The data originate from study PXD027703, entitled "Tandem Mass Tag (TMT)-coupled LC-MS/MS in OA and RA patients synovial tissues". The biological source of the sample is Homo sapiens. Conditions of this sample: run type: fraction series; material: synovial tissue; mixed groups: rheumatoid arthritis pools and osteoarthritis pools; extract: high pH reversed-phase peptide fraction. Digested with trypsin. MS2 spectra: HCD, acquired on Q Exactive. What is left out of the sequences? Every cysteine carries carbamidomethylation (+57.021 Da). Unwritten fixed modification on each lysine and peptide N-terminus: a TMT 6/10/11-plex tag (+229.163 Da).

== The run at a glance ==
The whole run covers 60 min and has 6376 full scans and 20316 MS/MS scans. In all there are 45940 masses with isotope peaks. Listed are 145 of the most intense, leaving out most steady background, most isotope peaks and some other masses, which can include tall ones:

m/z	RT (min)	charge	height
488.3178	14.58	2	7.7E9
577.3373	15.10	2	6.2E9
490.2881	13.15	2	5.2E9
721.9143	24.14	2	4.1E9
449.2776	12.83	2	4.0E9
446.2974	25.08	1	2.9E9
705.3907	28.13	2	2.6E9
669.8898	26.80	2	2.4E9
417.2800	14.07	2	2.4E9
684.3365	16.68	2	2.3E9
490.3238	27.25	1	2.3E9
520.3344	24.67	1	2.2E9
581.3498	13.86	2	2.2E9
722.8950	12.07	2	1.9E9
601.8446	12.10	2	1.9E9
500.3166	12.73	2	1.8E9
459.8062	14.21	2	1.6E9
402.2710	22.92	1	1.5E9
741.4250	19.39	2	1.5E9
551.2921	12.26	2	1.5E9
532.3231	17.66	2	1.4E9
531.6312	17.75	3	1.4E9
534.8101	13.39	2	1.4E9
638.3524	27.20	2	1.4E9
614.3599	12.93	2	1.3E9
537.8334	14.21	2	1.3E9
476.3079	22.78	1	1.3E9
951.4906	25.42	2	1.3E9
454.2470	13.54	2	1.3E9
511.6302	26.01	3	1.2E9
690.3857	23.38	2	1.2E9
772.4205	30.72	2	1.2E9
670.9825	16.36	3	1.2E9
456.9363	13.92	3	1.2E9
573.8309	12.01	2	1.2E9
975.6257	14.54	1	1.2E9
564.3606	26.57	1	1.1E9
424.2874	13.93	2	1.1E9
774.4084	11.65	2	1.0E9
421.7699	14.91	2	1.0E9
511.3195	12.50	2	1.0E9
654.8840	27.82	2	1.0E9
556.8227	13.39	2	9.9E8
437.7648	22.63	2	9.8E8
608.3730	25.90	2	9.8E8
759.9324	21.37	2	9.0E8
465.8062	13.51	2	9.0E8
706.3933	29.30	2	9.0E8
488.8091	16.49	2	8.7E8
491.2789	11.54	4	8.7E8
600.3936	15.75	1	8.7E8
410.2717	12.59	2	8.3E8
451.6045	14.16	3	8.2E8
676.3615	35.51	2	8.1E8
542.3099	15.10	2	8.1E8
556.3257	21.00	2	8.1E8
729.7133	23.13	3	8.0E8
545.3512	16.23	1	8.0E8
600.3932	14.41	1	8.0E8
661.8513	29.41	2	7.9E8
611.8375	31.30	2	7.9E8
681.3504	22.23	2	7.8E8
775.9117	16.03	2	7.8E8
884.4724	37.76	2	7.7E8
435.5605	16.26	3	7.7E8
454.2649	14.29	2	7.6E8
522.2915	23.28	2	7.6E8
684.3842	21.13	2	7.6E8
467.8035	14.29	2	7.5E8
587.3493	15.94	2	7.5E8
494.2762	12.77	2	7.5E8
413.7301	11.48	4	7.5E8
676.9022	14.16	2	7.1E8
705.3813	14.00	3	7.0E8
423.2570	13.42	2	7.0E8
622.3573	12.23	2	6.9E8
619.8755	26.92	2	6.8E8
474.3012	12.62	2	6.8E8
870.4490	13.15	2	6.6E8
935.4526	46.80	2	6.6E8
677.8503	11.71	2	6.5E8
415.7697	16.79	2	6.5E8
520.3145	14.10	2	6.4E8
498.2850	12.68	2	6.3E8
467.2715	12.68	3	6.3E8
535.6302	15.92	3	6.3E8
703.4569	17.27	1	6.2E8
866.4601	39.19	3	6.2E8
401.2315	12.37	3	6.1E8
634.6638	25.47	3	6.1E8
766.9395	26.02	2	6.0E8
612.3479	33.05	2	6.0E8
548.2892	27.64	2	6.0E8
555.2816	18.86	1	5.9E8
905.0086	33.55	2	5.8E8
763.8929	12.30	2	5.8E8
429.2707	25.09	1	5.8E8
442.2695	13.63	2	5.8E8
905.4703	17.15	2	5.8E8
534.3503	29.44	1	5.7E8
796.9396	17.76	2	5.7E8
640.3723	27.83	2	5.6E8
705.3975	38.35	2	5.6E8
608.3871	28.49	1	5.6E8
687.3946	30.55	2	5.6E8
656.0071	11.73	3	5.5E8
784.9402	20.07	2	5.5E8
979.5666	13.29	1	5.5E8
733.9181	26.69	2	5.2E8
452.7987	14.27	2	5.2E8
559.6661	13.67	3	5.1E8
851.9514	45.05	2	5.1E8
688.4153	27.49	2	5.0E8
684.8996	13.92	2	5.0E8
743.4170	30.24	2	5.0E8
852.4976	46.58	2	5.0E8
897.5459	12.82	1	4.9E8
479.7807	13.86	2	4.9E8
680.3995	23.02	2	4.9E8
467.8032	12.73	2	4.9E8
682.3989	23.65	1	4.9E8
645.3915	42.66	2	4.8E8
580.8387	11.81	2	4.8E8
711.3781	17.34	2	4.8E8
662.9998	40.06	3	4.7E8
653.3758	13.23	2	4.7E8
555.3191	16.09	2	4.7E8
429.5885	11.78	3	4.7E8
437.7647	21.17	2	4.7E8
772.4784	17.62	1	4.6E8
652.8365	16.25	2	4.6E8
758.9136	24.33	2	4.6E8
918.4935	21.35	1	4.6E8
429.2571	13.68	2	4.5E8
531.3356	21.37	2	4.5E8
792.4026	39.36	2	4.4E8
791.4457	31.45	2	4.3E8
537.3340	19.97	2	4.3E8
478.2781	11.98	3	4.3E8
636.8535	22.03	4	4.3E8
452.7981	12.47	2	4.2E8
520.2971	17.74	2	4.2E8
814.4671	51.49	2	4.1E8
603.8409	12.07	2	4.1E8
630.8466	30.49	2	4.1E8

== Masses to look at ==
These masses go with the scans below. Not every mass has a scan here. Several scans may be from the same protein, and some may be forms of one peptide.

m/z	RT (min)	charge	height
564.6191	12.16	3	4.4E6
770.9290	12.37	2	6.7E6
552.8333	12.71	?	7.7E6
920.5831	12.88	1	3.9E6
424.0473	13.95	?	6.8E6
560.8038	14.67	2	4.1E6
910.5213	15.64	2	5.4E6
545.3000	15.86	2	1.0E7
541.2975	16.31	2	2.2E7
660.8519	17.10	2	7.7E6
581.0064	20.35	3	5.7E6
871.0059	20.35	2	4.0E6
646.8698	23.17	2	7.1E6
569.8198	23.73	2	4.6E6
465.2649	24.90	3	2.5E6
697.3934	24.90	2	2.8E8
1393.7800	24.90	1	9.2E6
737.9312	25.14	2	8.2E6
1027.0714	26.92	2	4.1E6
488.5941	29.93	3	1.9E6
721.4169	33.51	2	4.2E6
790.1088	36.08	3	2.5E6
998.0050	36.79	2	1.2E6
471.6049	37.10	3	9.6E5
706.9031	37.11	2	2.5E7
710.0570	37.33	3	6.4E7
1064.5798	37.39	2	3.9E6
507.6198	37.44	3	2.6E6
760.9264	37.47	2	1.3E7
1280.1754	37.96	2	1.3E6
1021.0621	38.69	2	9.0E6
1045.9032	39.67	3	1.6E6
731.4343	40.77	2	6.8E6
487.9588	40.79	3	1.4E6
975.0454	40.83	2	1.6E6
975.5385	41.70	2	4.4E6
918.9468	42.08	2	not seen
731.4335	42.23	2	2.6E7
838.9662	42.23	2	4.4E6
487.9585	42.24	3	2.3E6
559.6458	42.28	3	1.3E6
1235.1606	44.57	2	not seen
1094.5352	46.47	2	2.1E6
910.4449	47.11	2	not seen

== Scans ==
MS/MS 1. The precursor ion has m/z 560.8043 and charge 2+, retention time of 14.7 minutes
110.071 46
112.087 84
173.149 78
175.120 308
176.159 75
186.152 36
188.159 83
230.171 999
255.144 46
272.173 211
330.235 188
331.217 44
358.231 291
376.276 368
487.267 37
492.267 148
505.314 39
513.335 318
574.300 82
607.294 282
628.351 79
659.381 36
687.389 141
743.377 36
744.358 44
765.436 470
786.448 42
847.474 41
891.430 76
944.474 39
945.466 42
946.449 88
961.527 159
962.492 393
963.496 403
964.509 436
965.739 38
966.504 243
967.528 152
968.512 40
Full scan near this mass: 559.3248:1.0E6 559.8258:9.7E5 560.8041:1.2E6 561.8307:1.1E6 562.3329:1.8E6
Proposed peptides:
1. QESLVCR - very likely
Fragment matches: 230.171 intact tag, 175.120 y1, 358.231 b1, 330.235 a1, 687.389 b4, 112.087 immonium R-NH3, 574.300 b3, 786.448 b5, 487.267 b2

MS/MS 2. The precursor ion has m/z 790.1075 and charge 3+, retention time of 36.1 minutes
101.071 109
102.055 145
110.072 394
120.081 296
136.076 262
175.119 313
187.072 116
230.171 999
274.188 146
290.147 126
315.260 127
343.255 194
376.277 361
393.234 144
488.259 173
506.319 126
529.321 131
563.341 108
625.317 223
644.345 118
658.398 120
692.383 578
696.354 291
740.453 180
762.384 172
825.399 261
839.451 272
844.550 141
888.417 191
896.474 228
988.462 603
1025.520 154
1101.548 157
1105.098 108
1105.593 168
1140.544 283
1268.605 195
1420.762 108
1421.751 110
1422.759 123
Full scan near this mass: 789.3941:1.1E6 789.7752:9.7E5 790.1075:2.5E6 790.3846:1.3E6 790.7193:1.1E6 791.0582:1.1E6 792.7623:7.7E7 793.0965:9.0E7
Proposed peptides:
1. LADDEDYKDIQNLK isolated at M+1 - very likely
Fragment matches: 230.171 intact tag, 376.277 y1, 696.354 b8-NH3(2+), 136.076 immonium Y, 343.255 b1, 888.417 b6, 740.453 y8(2+), 762.384 b9(2+), 102.055 immonium E, 844.550 y5, 529.321 b3, 315.260 a1, 644.345 b4, 101.071 immonium Q

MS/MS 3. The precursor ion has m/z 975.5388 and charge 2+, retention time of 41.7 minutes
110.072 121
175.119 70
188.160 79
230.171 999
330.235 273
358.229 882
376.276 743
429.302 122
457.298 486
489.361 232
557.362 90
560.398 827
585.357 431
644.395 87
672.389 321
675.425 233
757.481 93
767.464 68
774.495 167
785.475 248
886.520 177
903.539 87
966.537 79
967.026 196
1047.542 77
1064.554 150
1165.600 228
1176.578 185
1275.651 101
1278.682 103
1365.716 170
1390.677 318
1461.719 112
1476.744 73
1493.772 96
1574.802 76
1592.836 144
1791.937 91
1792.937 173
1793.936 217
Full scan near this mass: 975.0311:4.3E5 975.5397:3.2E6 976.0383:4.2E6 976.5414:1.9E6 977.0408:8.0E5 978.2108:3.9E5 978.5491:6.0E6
Proposed peptides: unassigned

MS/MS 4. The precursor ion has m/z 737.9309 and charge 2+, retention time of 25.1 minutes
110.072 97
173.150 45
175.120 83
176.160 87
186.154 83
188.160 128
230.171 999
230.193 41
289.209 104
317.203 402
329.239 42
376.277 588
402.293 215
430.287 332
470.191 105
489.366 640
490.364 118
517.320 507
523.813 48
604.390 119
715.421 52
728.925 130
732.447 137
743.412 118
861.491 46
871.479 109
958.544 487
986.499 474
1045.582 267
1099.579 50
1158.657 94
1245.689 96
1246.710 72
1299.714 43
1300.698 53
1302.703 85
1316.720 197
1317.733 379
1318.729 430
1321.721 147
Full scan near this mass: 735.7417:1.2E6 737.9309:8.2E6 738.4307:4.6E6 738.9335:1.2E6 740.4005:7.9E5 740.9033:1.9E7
Proposed peptides:
1. SLSPEQDIK - near certain
Fragment matches: 230.171 intact tag, 489.366 y2, 376.277 y1, 517.320 b3, 958.544 y6, 986.499 b7, 317.203 b1, 430.287 b2, 1045.582 y7, 402.293 a2, 732.447 y4, 728.925 prec-H2O(2+), 604.390 y3, 743.412 b5, 871.479 b6, 470.191 int. PEQD, 289.209 a1, 1158.657 y8, 715.421 y4-NH3, 1099.579 b8, 861.491 y5

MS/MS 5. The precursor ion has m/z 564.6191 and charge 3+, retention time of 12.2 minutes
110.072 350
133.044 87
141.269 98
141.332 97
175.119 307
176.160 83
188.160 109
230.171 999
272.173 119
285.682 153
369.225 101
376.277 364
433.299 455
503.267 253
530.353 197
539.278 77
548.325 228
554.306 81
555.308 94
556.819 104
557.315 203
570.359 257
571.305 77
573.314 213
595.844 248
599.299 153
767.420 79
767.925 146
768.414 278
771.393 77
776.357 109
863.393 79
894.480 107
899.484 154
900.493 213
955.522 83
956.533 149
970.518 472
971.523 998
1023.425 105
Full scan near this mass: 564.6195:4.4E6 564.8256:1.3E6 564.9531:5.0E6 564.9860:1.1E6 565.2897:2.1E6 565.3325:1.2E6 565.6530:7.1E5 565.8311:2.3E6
Proposed peptides:
1. TDNSESCVHGK - near certain
Fragment matches: 230.171 intact tag, 433.299 y2, 376.277 y1, 110.072 immonium H, 570.359 y3, 285.682 y3(2+), 776.357 b5, 1023.425 b7, 133.044 immonium C(cam), 863.393 b6

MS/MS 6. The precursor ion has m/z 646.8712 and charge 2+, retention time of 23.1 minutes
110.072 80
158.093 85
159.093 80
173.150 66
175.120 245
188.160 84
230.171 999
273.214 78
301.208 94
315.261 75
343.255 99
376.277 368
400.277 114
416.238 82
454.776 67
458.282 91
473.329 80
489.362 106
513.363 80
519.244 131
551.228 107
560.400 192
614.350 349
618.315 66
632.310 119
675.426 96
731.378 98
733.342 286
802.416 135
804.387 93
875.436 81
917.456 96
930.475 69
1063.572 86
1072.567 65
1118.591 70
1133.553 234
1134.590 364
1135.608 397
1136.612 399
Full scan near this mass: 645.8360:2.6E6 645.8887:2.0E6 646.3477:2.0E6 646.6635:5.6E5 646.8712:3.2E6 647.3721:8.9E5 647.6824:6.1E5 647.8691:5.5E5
Proposed peptides:
1. CEVDALK - near certain
Fragment matches: 230.171 intact tag, 376.277 y1, 733.342 b4, 560.400 y3, 519.244 b2, 489.362 y2, 917.456 b6, 675.426 y4, 804.387 b5, 618.315 b3

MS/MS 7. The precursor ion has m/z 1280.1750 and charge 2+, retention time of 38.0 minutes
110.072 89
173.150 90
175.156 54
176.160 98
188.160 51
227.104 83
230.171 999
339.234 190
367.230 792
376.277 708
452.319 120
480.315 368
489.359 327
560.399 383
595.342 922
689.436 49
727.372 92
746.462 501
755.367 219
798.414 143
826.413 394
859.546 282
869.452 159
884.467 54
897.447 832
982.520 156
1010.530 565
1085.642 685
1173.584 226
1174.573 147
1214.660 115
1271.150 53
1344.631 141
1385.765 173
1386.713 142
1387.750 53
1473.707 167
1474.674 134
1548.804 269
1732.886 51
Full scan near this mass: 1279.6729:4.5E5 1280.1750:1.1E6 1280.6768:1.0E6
Proposed peptides:
1. HIDCAAIYGNEPEIGEALK isolated at M+1 - near certain
Fragment matches: 230.171 intact tag, 595.342 b3, 897.447 b6, 367.230 b1, 376.277 y1, 1085.642 y8, 1010.530 b7, 746.462 y5, 826.413 b5, 560.399 y3, 480.315 b2, 489.359 y2, 859.546 y6, 1548.804 y12, 1173.584 b8, 755.367 b4, 339.234 a1, 1385.765 y11, 1473.707 b11, 869.452 a6, 982.520 y16(2+), 798.414 a5, 452.319 a2, 110.072 immonium H, 227.104 int. EP, 1271.150 prec-NH3(2+), 689.436 y4

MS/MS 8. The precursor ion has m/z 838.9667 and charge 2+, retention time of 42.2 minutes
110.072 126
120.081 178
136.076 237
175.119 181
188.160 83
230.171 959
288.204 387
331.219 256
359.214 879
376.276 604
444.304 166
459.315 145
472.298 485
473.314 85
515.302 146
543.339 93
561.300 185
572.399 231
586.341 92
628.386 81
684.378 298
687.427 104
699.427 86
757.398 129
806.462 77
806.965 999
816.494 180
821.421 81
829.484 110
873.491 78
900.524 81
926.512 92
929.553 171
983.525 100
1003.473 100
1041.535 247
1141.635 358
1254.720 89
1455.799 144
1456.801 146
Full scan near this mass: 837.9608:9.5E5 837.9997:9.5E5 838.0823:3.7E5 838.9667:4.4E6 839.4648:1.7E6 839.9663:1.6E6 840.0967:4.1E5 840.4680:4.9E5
Proposed peptides:
1. ELPDLEDLM[Oxidation]K - near certain
Fragment matches: 806.965 prec-CH4SO(2+), 230.171 intact tag, 359.214 b1, 376.276 y1, 472.298 b2, 1141.635 y8-CH4SO, 684.378 b4, 331.219 a1, 1041.535 b7, 572.399 y3-CH4SO, 929.553 y6-CH4SO, 444.304 a2, 459.315 y2-CH4SO, 687.427 y4-CH4SO, 926.512 b6, 1254.720 y9-CH4SO

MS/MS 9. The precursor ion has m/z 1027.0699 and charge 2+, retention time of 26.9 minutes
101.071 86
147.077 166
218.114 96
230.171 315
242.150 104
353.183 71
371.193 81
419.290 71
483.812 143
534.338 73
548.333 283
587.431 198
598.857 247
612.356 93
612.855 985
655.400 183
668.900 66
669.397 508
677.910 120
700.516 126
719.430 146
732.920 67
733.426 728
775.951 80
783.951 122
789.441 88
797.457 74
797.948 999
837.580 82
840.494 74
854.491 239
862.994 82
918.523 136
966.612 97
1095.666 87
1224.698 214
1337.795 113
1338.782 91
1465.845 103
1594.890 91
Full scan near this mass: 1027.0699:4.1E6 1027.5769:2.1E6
Proposed peptides:
1. KLHEEEIQELQAQ - near certain
Fragment matches: 797.948 b9(2+), 612.855 b6(2+), 733.426 b8(2+), 669.397 b7(2+), 230.171 intact tag, 854.491 b10(2+), 1224.698 b6, 587.431 b1, 147.077 y1, 918.523 b11(2+), 700.516 b2, 1337.795 b7, 242.150 int. IQ, 1465.845 b8, 966.612 b4, 218.114 y2, 1594.890 b9, 789.441 b9-NH3(2+), 1095.666 b5, 101.071 immonium Q, 837.580 b3, 371.193 int. EIQ, 353.183 int. EIQ-H2O

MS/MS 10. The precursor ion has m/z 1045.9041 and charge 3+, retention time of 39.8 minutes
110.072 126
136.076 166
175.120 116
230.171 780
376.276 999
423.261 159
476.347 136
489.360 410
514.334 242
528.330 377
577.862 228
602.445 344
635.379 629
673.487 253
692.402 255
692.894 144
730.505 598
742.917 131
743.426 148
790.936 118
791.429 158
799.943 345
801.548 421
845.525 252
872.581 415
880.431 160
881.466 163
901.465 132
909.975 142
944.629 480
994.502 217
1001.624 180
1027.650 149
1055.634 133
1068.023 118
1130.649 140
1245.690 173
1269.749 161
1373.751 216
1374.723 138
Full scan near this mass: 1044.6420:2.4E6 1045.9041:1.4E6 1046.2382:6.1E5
Proposed peptides:
1. EKEPIVDNTNYGADEEAAGALLK isolated at M+1 - near certain
Fragment matches: 376.276 y1, 230.171 intact tag, 635.379 b7(2+), 730.505 y5, 801.548 y6, 872.581 y7, 489.360 y2, 528.330 b5(2+), 799.943 b10(2+), 602.445 y3, 692.402 b8(2+), 673.487 y4, 845.525 b3, 577.862 b6(2+), 994.502 b14-NH3(2+), 1373.751 y12, 1001.624 y8, 1245.690 y10, 136.076 immonium Y, 881.466 b11(2+), 1269.749 b7, 423.261 b3(2+), 791.429 b10-NH3(2+), 909.975 b12(2+), 1130.649 y9, 901.465 b12-NH3(2+), 742.917 b9(2+), 790.936 b10-H2O(2+)

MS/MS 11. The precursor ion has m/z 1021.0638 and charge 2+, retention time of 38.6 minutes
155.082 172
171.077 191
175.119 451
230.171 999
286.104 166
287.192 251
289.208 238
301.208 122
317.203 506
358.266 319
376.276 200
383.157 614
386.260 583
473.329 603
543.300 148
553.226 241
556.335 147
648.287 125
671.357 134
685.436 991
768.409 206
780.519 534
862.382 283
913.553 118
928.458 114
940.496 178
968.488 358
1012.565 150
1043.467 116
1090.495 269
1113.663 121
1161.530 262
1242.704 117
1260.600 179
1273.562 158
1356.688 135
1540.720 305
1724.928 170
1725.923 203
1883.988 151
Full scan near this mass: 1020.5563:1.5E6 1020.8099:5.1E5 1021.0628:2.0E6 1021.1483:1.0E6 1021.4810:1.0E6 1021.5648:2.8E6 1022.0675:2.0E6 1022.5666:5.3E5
Proposed peptides:
1. SPEQQETVLDGNLIIR - near certain
Fragment matches: 230.171 intact tag, 685.436 y6, 386.260 a2, 317.203 b1, 175.119 y1, 289.208 a1, 1725.923 y15+i, 1724.928 y15, 543.300 b3, 1356.688 b10, 671.357 b4, 1113.663 y10, 913.553 y8, 1242.704 y11, 928.458 b6

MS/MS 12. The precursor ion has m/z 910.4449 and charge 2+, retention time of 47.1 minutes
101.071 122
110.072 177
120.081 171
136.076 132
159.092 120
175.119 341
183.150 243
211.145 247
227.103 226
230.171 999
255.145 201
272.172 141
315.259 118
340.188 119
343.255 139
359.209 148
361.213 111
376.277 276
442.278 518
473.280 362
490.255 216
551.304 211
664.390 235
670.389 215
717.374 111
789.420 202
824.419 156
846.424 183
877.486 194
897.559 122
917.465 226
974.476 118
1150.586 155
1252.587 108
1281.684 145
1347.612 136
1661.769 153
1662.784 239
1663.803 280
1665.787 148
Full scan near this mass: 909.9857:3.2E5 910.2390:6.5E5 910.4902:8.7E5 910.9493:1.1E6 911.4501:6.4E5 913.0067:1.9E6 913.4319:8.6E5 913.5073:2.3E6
Proposed peptides:
1. MELNEAWEDLQGR - near certain
Fragment matches: 230.171 intact tag, 473.280 y4, 175.119 y1, 917.465 b6, 490.255 b2, 846.424 b5, 1347.612 b9, 101.071 immonium Q, 159.092 immonium W, 974.476 y8, 361.213 b1, 717.374 b4

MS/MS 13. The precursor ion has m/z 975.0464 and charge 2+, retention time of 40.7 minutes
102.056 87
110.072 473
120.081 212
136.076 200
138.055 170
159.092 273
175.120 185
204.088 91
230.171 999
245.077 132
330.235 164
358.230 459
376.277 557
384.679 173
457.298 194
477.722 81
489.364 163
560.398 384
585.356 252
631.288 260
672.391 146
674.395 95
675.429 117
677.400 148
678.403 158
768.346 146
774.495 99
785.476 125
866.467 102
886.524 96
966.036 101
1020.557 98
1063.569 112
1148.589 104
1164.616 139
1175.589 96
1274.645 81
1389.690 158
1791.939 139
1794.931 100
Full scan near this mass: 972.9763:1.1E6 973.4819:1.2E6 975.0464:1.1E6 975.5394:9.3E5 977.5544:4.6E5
Compared with scan 6, the neutral mass is about 656.35 Da heavier. Shared peaks include scan 6's y1, y2, y3 and y4. Moved by the same mass: that scan's b2 to 1175.589 (b8 here), b4 to 1389.690 (b10 here).
Proposed peptides:
1. QVQSLTCEVDALK - near certain
Fragment matches: 230.171 intact tag, 376.277 y1, 358.230 b1, 560.398 y3, 585.356 b3, 457.298 b2, 330.235 a1, 489.364 y2, 1389.690 b10, 672.391 b4, 1164.616 y8, 785.476 b5, 675.429 y4, 1063.569 y7, 966.036 prec-H2O(2+), 774.495 y5, 1175.589 b8, 886.524 b6, 102.056 immonium E

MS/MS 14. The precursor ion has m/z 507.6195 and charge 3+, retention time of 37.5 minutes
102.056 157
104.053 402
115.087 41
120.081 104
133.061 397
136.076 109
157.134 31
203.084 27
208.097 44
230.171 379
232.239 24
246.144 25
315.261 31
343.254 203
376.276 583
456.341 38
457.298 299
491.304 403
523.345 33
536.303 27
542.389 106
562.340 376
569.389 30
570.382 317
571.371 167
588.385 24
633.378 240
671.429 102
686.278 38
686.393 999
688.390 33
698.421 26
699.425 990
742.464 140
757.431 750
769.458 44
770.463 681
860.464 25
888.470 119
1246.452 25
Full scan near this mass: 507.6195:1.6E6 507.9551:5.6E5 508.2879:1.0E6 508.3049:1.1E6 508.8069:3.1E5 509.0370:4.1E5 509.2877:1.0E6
Proposed peptides:
1. LLDDAMAADK - near certain
Fragment matches: 686.393 b4, 757.431 b5, 376.276 y1, 491.304 y2, 104.053 immonium M, 230.171 intact tag, 562.340 y3, 633.378 y4, 343.254 b1, 571.371 b3, 888.470 b6, 456.341 b2, 315.261 a1, 203.084 int. AM

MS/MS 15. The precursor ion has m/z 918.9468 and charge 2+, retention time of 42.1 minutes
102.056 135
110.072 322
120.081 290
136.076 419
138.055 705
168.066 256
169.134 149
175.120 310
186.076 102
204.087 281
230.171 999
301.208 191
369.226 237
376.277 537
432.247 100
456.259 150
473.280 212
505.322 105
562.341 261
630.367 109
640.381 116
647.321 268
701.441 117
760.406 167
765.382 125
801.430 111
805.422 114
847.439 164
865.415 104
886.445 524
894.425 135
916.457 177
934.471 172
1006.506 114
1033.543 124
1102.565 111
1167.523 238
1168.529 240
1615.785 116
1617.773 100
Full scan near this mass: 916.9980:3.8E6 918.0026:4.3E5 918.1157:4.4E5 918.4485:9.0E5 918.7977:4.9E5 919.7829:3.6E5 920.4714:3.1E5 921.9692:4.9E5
Proposed peptides:
1. M[Oxidation]ELNEAWEDLQGR isolated at M+1 - toss-up
Fragment matches: 230.171 intact tag, 886.445 prec-CH4SO(2+), 175.120 y1, 473.280 y4, 456.259 y4-NH3, 102.056 immonium E

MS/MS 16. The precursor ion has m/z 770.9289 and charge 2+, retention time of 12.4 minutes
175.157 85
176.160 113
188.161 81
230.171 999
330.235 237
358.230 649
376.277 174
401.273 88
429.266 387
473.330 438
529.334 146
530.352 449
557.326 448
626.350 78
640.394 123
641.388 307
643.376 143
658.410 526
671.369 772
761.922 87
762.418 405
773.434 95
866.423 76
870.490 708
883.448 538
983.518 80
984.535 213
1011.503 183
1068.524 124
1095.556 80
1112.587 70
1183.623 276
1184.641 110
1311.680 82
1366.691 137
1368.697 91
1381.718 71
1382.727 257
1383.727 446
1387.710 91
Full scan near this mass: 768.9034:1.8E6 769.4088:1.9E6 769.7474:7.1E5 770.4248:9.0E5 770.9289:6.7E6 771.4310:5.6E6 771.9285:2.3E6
Proposed peptides:
1. QAQNPDQGPK - near certain
Fragment matches: 230.171 intact tag, 671.369 b4, 870.490 y6, 358.230 b1, 883.448 b6, 658.410 y4, 530.352 y3, 557.326 b3, 473.330 y2, 762.418 prec-NH3(2+), 429.266 b2, 641.388 y4-NH3, 1183.623 y9, 330.235 a1, 984.535 y7, 1011.503 b7, 376.277 y1, 529.334 a3, 643.376 a4, 1068.524 b8, 773.434 y5, 401.273 a2, 761.922 prec-H2O(2+), 1095.556 y8-NH3, 983.518 a7, 866.423 b6-NH3, 1112.587 y8

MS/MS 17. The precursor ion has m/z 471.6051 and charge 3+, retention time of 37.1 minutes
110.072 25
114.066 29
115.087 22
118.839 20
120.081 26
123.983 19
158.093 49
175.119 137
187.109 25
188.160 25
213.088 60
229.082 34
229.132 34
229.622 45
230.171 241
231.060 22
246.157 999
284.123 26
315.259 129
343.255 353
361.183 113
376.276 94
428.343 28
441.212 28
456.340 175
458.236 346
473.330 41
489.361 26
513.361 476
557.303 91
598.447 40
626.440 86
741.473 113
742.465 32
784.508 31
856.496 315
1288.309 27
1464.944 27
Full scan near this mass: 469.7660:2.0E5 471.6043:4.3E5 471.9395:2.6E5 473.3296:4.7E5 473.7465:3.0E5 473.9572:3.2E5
Proposed peptides:
1. LIGIDDVPDAR - near certain
Fragment matches: 246.157 y2, 513.361 b3, 343.255 b1, 458.236 y4, 856.496 b6, 230.171 intact tag, 456.340 b2, 175.119 y1, 315.259 a1, 361.183 y3, 741.473 b5, 557.303 y5, 626.440 b4, 213.088 int. PD, 158.093 y1-NH3, 229.622 y4(2+), 598.447 a4, 229.132 y2-NH3, 441.212 y4-NH3, 428.343 a2, 284.123 int. PDA, 231.060 int. DD

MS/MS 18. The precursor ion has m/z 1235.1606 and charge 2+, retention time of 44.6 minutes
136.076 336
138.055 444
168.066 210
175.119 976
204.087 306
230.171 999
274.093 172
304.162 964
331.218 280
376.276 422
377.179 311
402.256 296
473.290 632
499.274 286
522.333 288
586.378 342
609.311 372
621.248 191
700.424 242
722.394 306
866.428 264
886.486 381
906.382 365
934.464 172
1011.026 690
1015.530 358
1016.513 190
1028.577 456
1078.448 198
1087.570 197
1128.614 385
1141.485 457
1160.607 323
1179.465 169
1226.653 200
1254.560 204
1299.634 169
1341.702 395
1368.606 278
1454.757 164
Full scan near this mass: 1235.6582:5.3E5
Proposed peptides:
1. TAAINADELPTDVAGGEVLLDR - very likely
Fragment matches: 230.171 intact tag, 175.119 y1, 473.290 b3, 1028.577 y10, 1341.702 y13, 1128.614 b9, 886.486 b7, 1015.530 b8, 586.378 b4, 402.256 b2, 331.218 b1, 700.424 b5, 1226.653 prec-NH3(2+)

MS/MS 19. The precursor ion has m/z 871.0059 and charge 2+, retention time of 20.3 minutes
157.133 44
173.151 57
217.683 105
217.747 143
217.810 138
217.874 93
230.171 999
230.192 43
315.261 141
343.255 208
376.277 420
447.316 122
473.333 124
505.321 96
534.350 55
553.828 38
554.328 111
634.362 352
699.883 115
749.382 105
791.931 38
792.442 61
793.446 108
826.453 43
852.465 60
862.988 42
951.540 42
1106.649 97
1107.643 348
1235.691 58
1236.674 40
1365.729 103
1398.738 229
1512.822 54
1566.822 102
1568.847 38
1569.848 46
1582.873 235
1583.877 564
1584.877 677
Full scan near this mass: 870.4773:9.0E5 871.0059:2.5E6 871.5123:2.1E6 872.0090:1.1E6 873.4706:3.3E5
Proposed peptides:
1. IYEKDEEK - near certain
Fragment matches: 230.171 intact tag, 376.277 y1, 634.362 y3, 1107.643 b5, 1398.738 y7, 343.255 b1, 315.261 a1, 699.883 y7(2+), 554.328 b5(2+), 749.382 y4, 1365.729 b7, 1106.649 y5, 505.321 y2, 1235.691 y6, 1236.674 b6, 553.828 y5(2+)

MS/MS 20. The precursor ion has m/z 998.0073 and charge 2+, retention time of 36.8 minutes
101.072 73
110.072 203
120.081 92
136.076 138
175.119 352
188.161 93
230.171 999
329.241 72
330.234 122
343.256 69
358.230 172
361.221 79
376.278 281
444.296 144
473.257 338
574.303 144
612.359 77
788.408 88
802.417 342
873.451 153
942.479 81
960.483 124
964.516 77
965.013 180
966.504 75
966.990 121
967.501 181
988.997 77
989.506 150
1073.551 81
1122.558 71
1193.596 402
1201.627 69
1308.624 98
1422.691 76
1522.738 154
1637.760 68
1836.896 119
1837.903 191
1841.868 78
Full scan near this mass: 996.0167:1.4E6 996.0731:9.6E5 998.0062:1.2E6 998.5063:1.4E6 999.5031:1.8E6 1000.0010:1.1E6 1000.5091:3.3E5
Proposed peptides:
1. QDTLDASLQSFQQER - near certain
Fragment matches: 230.171 intact tag, 1193.596 y10, 175.119 y1, 802.417 b5, 473.257 b2, 358.230 b1, 1522.738 y13, 873.451 b6, 989.506 prec-NH3(2+), 574.303 b3, 960.483 b7, 330.234 a1, 1308.624 y11, 120.081 immonium F, 942.479 b7-H2O, 988.997 prec-H2O(2+), 101.072 immonium Q, 1122.558 y9, 1201.627 b9, 1637.760 y14

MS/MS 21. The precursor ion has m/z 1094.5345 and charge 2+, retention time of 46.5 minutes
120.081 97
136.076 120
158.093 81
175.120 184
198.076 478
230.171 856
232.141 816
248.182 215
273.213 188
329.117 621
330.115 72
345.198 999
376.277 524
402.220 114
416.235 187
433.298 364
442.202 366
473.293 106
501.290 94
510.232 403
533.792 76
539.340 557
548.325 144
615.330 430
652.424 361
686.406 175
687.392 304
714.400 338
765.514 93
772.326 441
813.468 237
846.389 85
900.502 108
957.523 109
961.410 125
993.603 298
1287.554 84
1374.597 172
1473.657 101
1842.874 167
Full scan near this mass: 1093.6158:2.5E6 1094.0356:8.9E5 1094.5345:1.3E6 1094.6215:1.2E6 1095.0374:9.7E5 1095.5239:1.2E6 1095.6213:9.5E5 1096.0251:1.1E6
Proposed peptides:
1. N[Deamidated]GVNVVSGPVFDFDYDGR isolated at M+1 - very likely
Fragment matches: 345.198 b1, 230.171 intact tag, 232.141 y2, 772.326 y6, 615.330 b4, 510.232 y4, 714.400 b5, 813.468 b6, 175.120 y1, 686.406 a5, 1374.597 y12, 1842.874 y17, 136.076 immonium Y, 402.220 b2, 957.523 b8, 900.502 b7, 473.293 a3, 1473.657 y13, 120.081 immonium F, 501.290 b3, 158.093 y1-NH3

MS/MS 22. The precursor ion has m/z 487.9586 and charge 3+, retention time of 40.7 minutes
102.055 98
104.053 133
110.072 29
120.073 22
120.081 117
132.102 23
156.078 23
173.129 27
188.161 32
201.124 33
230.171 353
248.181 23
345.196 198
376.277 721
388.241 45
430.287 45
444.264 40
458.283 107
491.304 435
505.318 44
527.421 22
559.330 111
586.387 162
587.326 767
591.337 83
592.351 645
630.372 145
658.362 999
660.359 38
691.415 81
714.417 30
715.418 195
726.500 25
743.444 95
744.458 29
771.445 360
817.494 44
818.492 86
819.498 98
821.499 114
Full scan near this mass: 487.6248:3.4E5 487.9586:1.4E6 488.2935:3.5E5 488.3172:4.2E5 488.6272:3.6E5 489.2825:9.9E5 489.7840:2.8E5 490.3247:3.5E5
Proposed peptides:
1. DLEALVTDK - near certain
Fragment matches: 658.362 b4, 587.326 b3, 376.277 y1, 592.351 y3, 491.304 y2, 771.445 b5, 230.171 intact tag, 345.196 b1, 630.372 a4, 458.283 b2, 102.055 immonium E, 691.415 y4, 430.287 a2, 201.124 int. VT, 173.129 int. VT-CO

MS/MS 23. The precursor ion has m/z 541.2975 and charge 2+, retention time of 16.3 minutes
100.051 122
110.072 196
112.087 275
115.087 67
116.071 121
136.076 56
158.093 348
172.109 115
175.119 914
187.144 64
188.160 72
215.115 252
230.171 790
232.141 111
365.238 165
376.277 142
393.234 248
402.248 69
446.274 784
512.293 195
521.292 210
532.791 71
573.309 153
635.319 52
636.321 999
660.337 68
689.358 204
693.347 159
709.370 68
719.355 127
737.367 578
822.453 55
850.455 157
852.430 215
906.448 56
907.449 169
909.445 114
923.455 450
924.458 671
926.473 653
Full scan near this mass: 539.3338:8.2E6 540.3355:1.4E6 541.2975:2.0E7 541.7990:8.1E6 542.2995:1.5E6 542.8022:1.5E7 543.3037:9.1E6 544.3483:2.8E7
Proposed peptides:
1. YQDTIGR - near certain
Fragment matches: 636.321 b3, 175.119 y1, 230.171 intact tag, 446.274 y4, 737.367 b4, 158.093 y1-NH3, 112.087 immonium R-NH3, 215.115 y2-NH3, 393.234 b1, 521.292 b2, 689.358 y6, 365.238 a1, 850.455 b5, 719.355 b4-H2O, 232.141 y2, 709.370 a4, 136.076 immonium Y, 822.453 a5

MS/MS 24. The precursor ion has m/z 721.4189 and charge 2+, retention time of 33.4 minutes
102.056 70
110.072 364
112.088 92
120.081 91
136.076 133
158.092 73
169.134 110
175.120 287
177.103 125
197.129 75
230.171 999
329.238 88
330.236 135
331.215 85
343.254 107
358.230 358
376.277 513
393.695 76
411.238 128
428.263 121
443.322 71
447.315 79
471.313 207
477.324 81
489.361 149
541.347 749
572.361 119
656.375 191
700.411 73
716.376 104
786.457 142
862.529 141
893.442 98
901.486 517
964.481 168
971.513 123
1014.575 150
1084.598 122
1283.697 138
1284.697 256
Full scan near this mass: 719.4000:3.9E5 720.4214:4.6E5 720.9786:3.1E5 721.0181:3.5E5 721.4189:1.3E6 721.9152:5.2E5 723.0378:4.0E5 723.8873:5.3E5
Proposed peptides:
1. QIM[Oxidation]EYKR - toss-up
Fragment matches: 230.171 intact tag, 358.230 b1, 175.120 y1, 471.313 b2, 330.236 a1, 136.076 immonium Y, 971.513 y5, 1084.598 y6, 893.442 b5-NH3, 112.088 immonium R-NH3, 158.092 y1-NH3, 443.322 a2, 102.056 immonium E

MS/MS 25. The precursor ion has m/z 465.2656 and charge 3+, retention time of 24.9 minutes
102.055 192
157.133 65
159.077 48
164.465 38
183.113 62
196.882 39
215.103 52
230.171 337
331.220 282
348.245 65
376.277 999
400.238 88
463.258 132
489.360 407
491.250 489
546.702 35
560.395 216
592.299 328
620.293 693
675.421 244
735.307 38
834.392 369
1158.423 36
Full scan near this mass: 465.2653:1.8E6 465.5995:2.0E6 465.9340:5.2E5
Compared with scan 6, this peptide measures about 101.05 Da heavier. Shared peaks include that scan's y1, y2, y3 and y4. Shifted by that mass: that scan's b2 to 620.293 (b3 here), b4 to 834.392 (b5 here).
Proposed peptides:
1. TCEVDALK - near certain
Fragment matches: 376.277 y1, 620.293 b3, 491.250 b2, 489.360 y2, 834.392 b5, 230.171 intact tag, 592.299 a3, 331.220 b1, 675.421 y4, 560.395 y3, 102.055 immonium E, 463.258 a2, 215.103 int. VD

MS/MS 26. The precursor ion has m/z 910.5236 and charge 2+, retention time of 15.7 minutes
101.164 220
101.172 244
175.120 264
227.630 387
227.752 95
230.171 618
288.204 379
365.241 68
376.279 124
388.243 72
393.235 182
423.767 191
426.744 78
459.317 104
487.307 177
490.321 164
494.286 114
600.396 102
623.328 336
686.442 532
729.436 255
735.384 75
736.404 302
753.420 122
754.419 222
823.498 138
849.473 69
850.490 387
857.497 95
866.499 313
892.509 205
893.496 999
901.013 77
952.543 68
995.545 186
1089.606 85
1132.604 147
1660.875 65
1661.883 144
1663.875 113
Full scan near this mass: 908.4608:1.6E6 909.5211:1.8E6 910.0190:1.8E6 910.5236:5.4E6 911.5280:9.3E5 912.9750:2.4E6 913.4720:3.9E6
Proposed peptides:
1. TGVIEHEHPVNK isolated at M+2 - near certain
Fragment matches: 230.171 intact tag, 686.442 y4, 866.499 b6, 729.436 b5, 995.545 b7, 487.307 b3, 490.321 y2, 1132.604 b8, 823.498 y5, 376.279 y1, 459.317 a3, 600.396 b4, 1089.606 y7, 901.013 prec-NH3(2+), 388.243 b2, 952.543 y6

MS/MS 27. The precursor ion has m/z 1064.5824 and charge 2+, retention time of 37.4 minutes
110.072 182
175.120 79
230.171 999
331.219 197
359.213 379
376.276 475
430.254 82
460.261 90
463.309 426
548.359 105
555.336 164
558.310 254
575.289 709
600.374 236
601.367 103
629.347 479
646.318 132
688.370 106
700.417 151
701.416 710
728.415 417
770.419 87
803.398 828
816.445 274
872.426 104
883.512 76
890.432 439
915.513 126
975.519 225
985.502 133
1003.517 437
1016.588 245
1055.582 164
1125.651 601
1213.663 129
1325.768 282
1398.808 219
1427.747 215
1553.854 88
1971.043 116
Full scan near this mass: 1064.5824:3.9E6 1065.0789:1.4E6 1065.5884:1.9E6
Proposed peptides:
1. ETN[Deamidated]LDSLPLVDTHSK - near certain
Fragment matches: 230.171 intact tag, 803.398 b5, 701.416 y4, 575.289 b3, 1125.651 y8, 376.276 y1, 890.432 b6, 1003.517 b7, 463.309 y2, 359.213 b1, 1325.768 y10, 816.445 y5, 600.374 y3, 975.519 a7, 1427.747 b11, 331.219 a1, 110.072 immonium H, 1055.582 prec-H2O(2+), 985.502 b7-H2O, 1213.663 b9, 915.513 y6, 688.370 b4, 872.426 b6-H2O, 460.261 b2

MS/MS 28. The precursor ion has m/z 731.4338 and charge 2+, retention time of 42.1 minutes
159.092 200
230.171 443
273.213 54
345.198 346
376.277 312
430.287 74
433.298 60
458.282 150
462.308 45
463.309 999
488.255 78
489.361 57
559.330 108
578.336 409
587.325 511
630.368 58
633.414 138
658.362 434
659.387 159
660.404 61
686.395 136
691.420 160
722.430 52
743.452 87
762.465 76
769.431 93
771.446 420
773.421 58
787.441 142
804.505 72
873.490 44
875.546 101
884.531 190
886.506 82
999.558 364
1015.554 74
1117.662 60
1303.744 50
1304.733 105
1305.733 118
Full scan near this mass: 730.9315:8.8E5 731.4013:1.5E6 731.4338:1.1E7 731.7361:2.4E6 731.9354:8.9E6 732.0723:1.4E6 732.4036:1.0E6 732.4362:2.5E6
The same neutral mass as scan 22, at another charge. Recurring here: scan 22's b1, b2, b3, b4, b5, y1 and y4.
Proposed peptides:
1. DLEALVTDK - near certain
Fragment matches: 587.325 b3, 230.171 intact tag, 658.362 b4, 771.446 b5, 345.198 b1, 376.277 y1, 691.420 y4, 458.282 b2, 875.546 y6, 743.452 a5, 430.287 a2, 804.505 y5, 1117.662 y8, 630.368 a4, 722.430 prec-H2O(2+)
Looks chimeric with: EEVVTVETWQEGSLK (3+), giving 488.255 b2, 489.361 y2, 633.414 y4, 686.395 b4, 787.441 b5, 886.506 b6, 1015.554 b7

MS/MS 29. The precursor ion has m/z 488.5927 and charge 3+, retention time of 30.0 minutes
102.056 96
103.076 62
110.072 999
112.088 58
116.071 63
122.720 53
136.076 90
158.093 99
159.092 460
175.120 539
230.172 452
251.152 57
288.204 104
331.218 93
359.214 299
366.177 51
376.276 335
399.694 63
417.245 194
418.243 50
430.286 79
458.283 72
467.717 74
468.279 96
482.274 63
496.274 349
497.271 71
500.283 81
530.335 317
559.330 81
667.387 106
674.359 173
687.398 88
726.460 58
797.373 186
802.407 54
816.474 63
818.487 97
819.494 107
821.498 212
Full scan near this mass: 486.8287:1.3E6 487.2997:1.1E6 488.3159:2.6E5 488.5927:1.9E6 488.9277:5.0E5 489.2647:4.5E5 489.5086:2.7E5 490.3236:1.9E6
Proposed peptides:
1. EHWDHLLER - near certain
Fragment matches: 110.072 immonium H, 175.120 y1, 159.092 immonium W, 230.172 intact tag, 496.274 b2, 530.335 y4, 359.214 b1, 417.245 y3, 797.373 b4, 667.387 y5, 158.093 y1-NH3, 468.279 a2, 102.056 immonium E, 331.218 a1, 467.717 b5(2+), 112.088 immonium R-NH3, 251.152 int. HL, 366.177 int. DHL

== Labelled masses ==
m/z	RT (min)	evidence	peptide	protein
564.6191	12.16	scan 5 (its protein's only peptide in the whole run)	TDNSESCVHGK	ENPP1 (rests on one peptide)
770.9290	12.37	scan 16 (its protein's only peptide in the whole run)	QAQNPDQGPK	NECAP2 (rests on one peptide)
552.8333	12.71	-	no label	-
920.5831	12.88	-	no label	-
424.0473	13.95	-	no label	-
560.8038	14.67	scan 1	QESLVCR	SPTA1
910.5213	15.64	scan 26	TGVIEHEHPVNK isolated at M+2	DAB2
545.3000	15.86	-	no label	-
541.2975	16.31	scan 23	YQDTIGR	VIM
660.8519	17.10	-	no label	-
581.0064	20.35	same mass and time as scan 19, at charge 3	IYEKDEEK	GLOD4
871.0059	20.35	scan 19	IYEKDEEK	GLOD4
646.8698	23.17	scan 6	CEVDALK	VIM
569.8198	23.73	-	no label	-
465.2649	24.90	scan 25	TCEVDALK	VIM
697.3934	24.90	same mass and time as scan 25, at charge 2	TCEVDALK	VIM
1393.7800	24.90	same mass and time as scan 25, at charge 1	TCEVDALK	VIM
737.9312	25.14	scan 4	SLSPEQDIK	ACOT9
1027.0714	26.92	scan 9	KLHEEEIQELQAQ	VIM
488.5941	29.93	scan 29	EHWDHLLER	SPTA1
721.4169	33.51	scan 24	QIM[Oxidation]EYKR (uncertain)	-
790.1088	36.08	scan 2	LADDEDYKDIQNLK isolated at M+1	SPTA1
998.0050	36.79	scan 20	QDTLDASLQSFQQER	SPTA1
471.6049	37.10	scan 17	LIGIDDVPDAR	DAB2
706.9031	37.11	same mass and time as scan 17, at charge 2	LIGIDDVPDAR	DAB2
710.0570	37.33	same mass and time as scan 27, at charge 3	ETN[Deamidated]LDSLPLVDTHSK	VIM
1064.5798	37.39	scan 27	ETN[Deamidated]LDSLPLVDTHSK	VIM
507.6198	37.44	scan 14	LLDDAMAADK	GLOD4
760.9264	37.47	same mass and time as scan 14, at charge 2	LLDDAMAADK	GLOD4
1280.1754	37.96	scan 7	HIDCAAIYGNEPEIGEALK isolated at M+1	AKR1A1
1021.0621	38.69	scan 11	SPEQQETVLDGNLIIR	ITIH4
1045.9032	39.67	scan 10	EKEPIVDNTNYGADEEAAGALLK isolated at M+1	SPTA1
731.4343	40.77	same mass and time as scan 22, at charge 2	DLEALVTDK	PGM5
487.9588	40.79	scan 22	DLEALVTDK	PGM5
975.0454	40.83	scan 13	QVQSLTCEVDALK	VIM
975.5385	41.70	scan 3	no label	-
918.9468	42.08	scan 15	M[Oxidation]ELNEAWEDLQGR isolated at M+1 (uncertain)	SPTA1, if the peptide is right
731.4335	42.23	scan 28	DLEALVTDK	PGM5
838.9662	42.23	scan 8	ELPDLEDLM[Oxidation]K	GLOD4
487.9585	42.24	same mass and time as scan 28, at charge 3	DLEALVTDK	PGM5
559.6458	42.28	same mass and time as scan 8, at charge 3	ELPDLEDLM[Oxidation]K	GLOD4
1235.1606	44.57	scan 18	TAAINADELPTDVAGGEVLLDR	SPTA1
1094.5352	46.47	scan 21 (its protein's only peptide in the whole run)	N[Deamidated]GVNVVSGPVFDFDYDGR isolated at M+1	ENPP1 (rests on one peptide)
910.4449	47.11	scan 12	MELNEAWEDLQGR	SPTA1

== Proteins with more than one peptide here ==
- Scans 1, 2, 10, 12, 18, 20 and 29: 7 peptides of Spectrin alpha chain, erythrocytic 1 (SPTA1, P02549). These scans cover residues 390-411, 604-617, 768-774, 917-939, 1265-1277, 1587-1595 and 1970-1984 of its 2419 residues. Scan 15 may belong here too.
- Scans 5 and 21: 2 peptides of Ectonucleotide pyrophosphatase/phosphodiesterase family member 1 (ENPP1, P22413). These scans cover residues 789-806 and 862-872 of its 925 residues.
- Scans 6, 9, 13, 23, 25 and 27: 6 peptides of Vimentin (VIM, P08670). These scans cover residues 236-248, 322-334, 358-364 and 425-439 of its 466 residues.
- Scans 8, 14 and 19: 3 peptides of Glyoxalase domain-containing protein 4 (GLOD4, Q9HC38). These scans cover residues 178-185, 225-234 and 289-298 of its 313 residues.
- Scans 17 and 26: 2 peptides of Disabled homolog 2 (DAB2, P98082). These scans cover residues 54-64 and 109-120 of its 770 residues.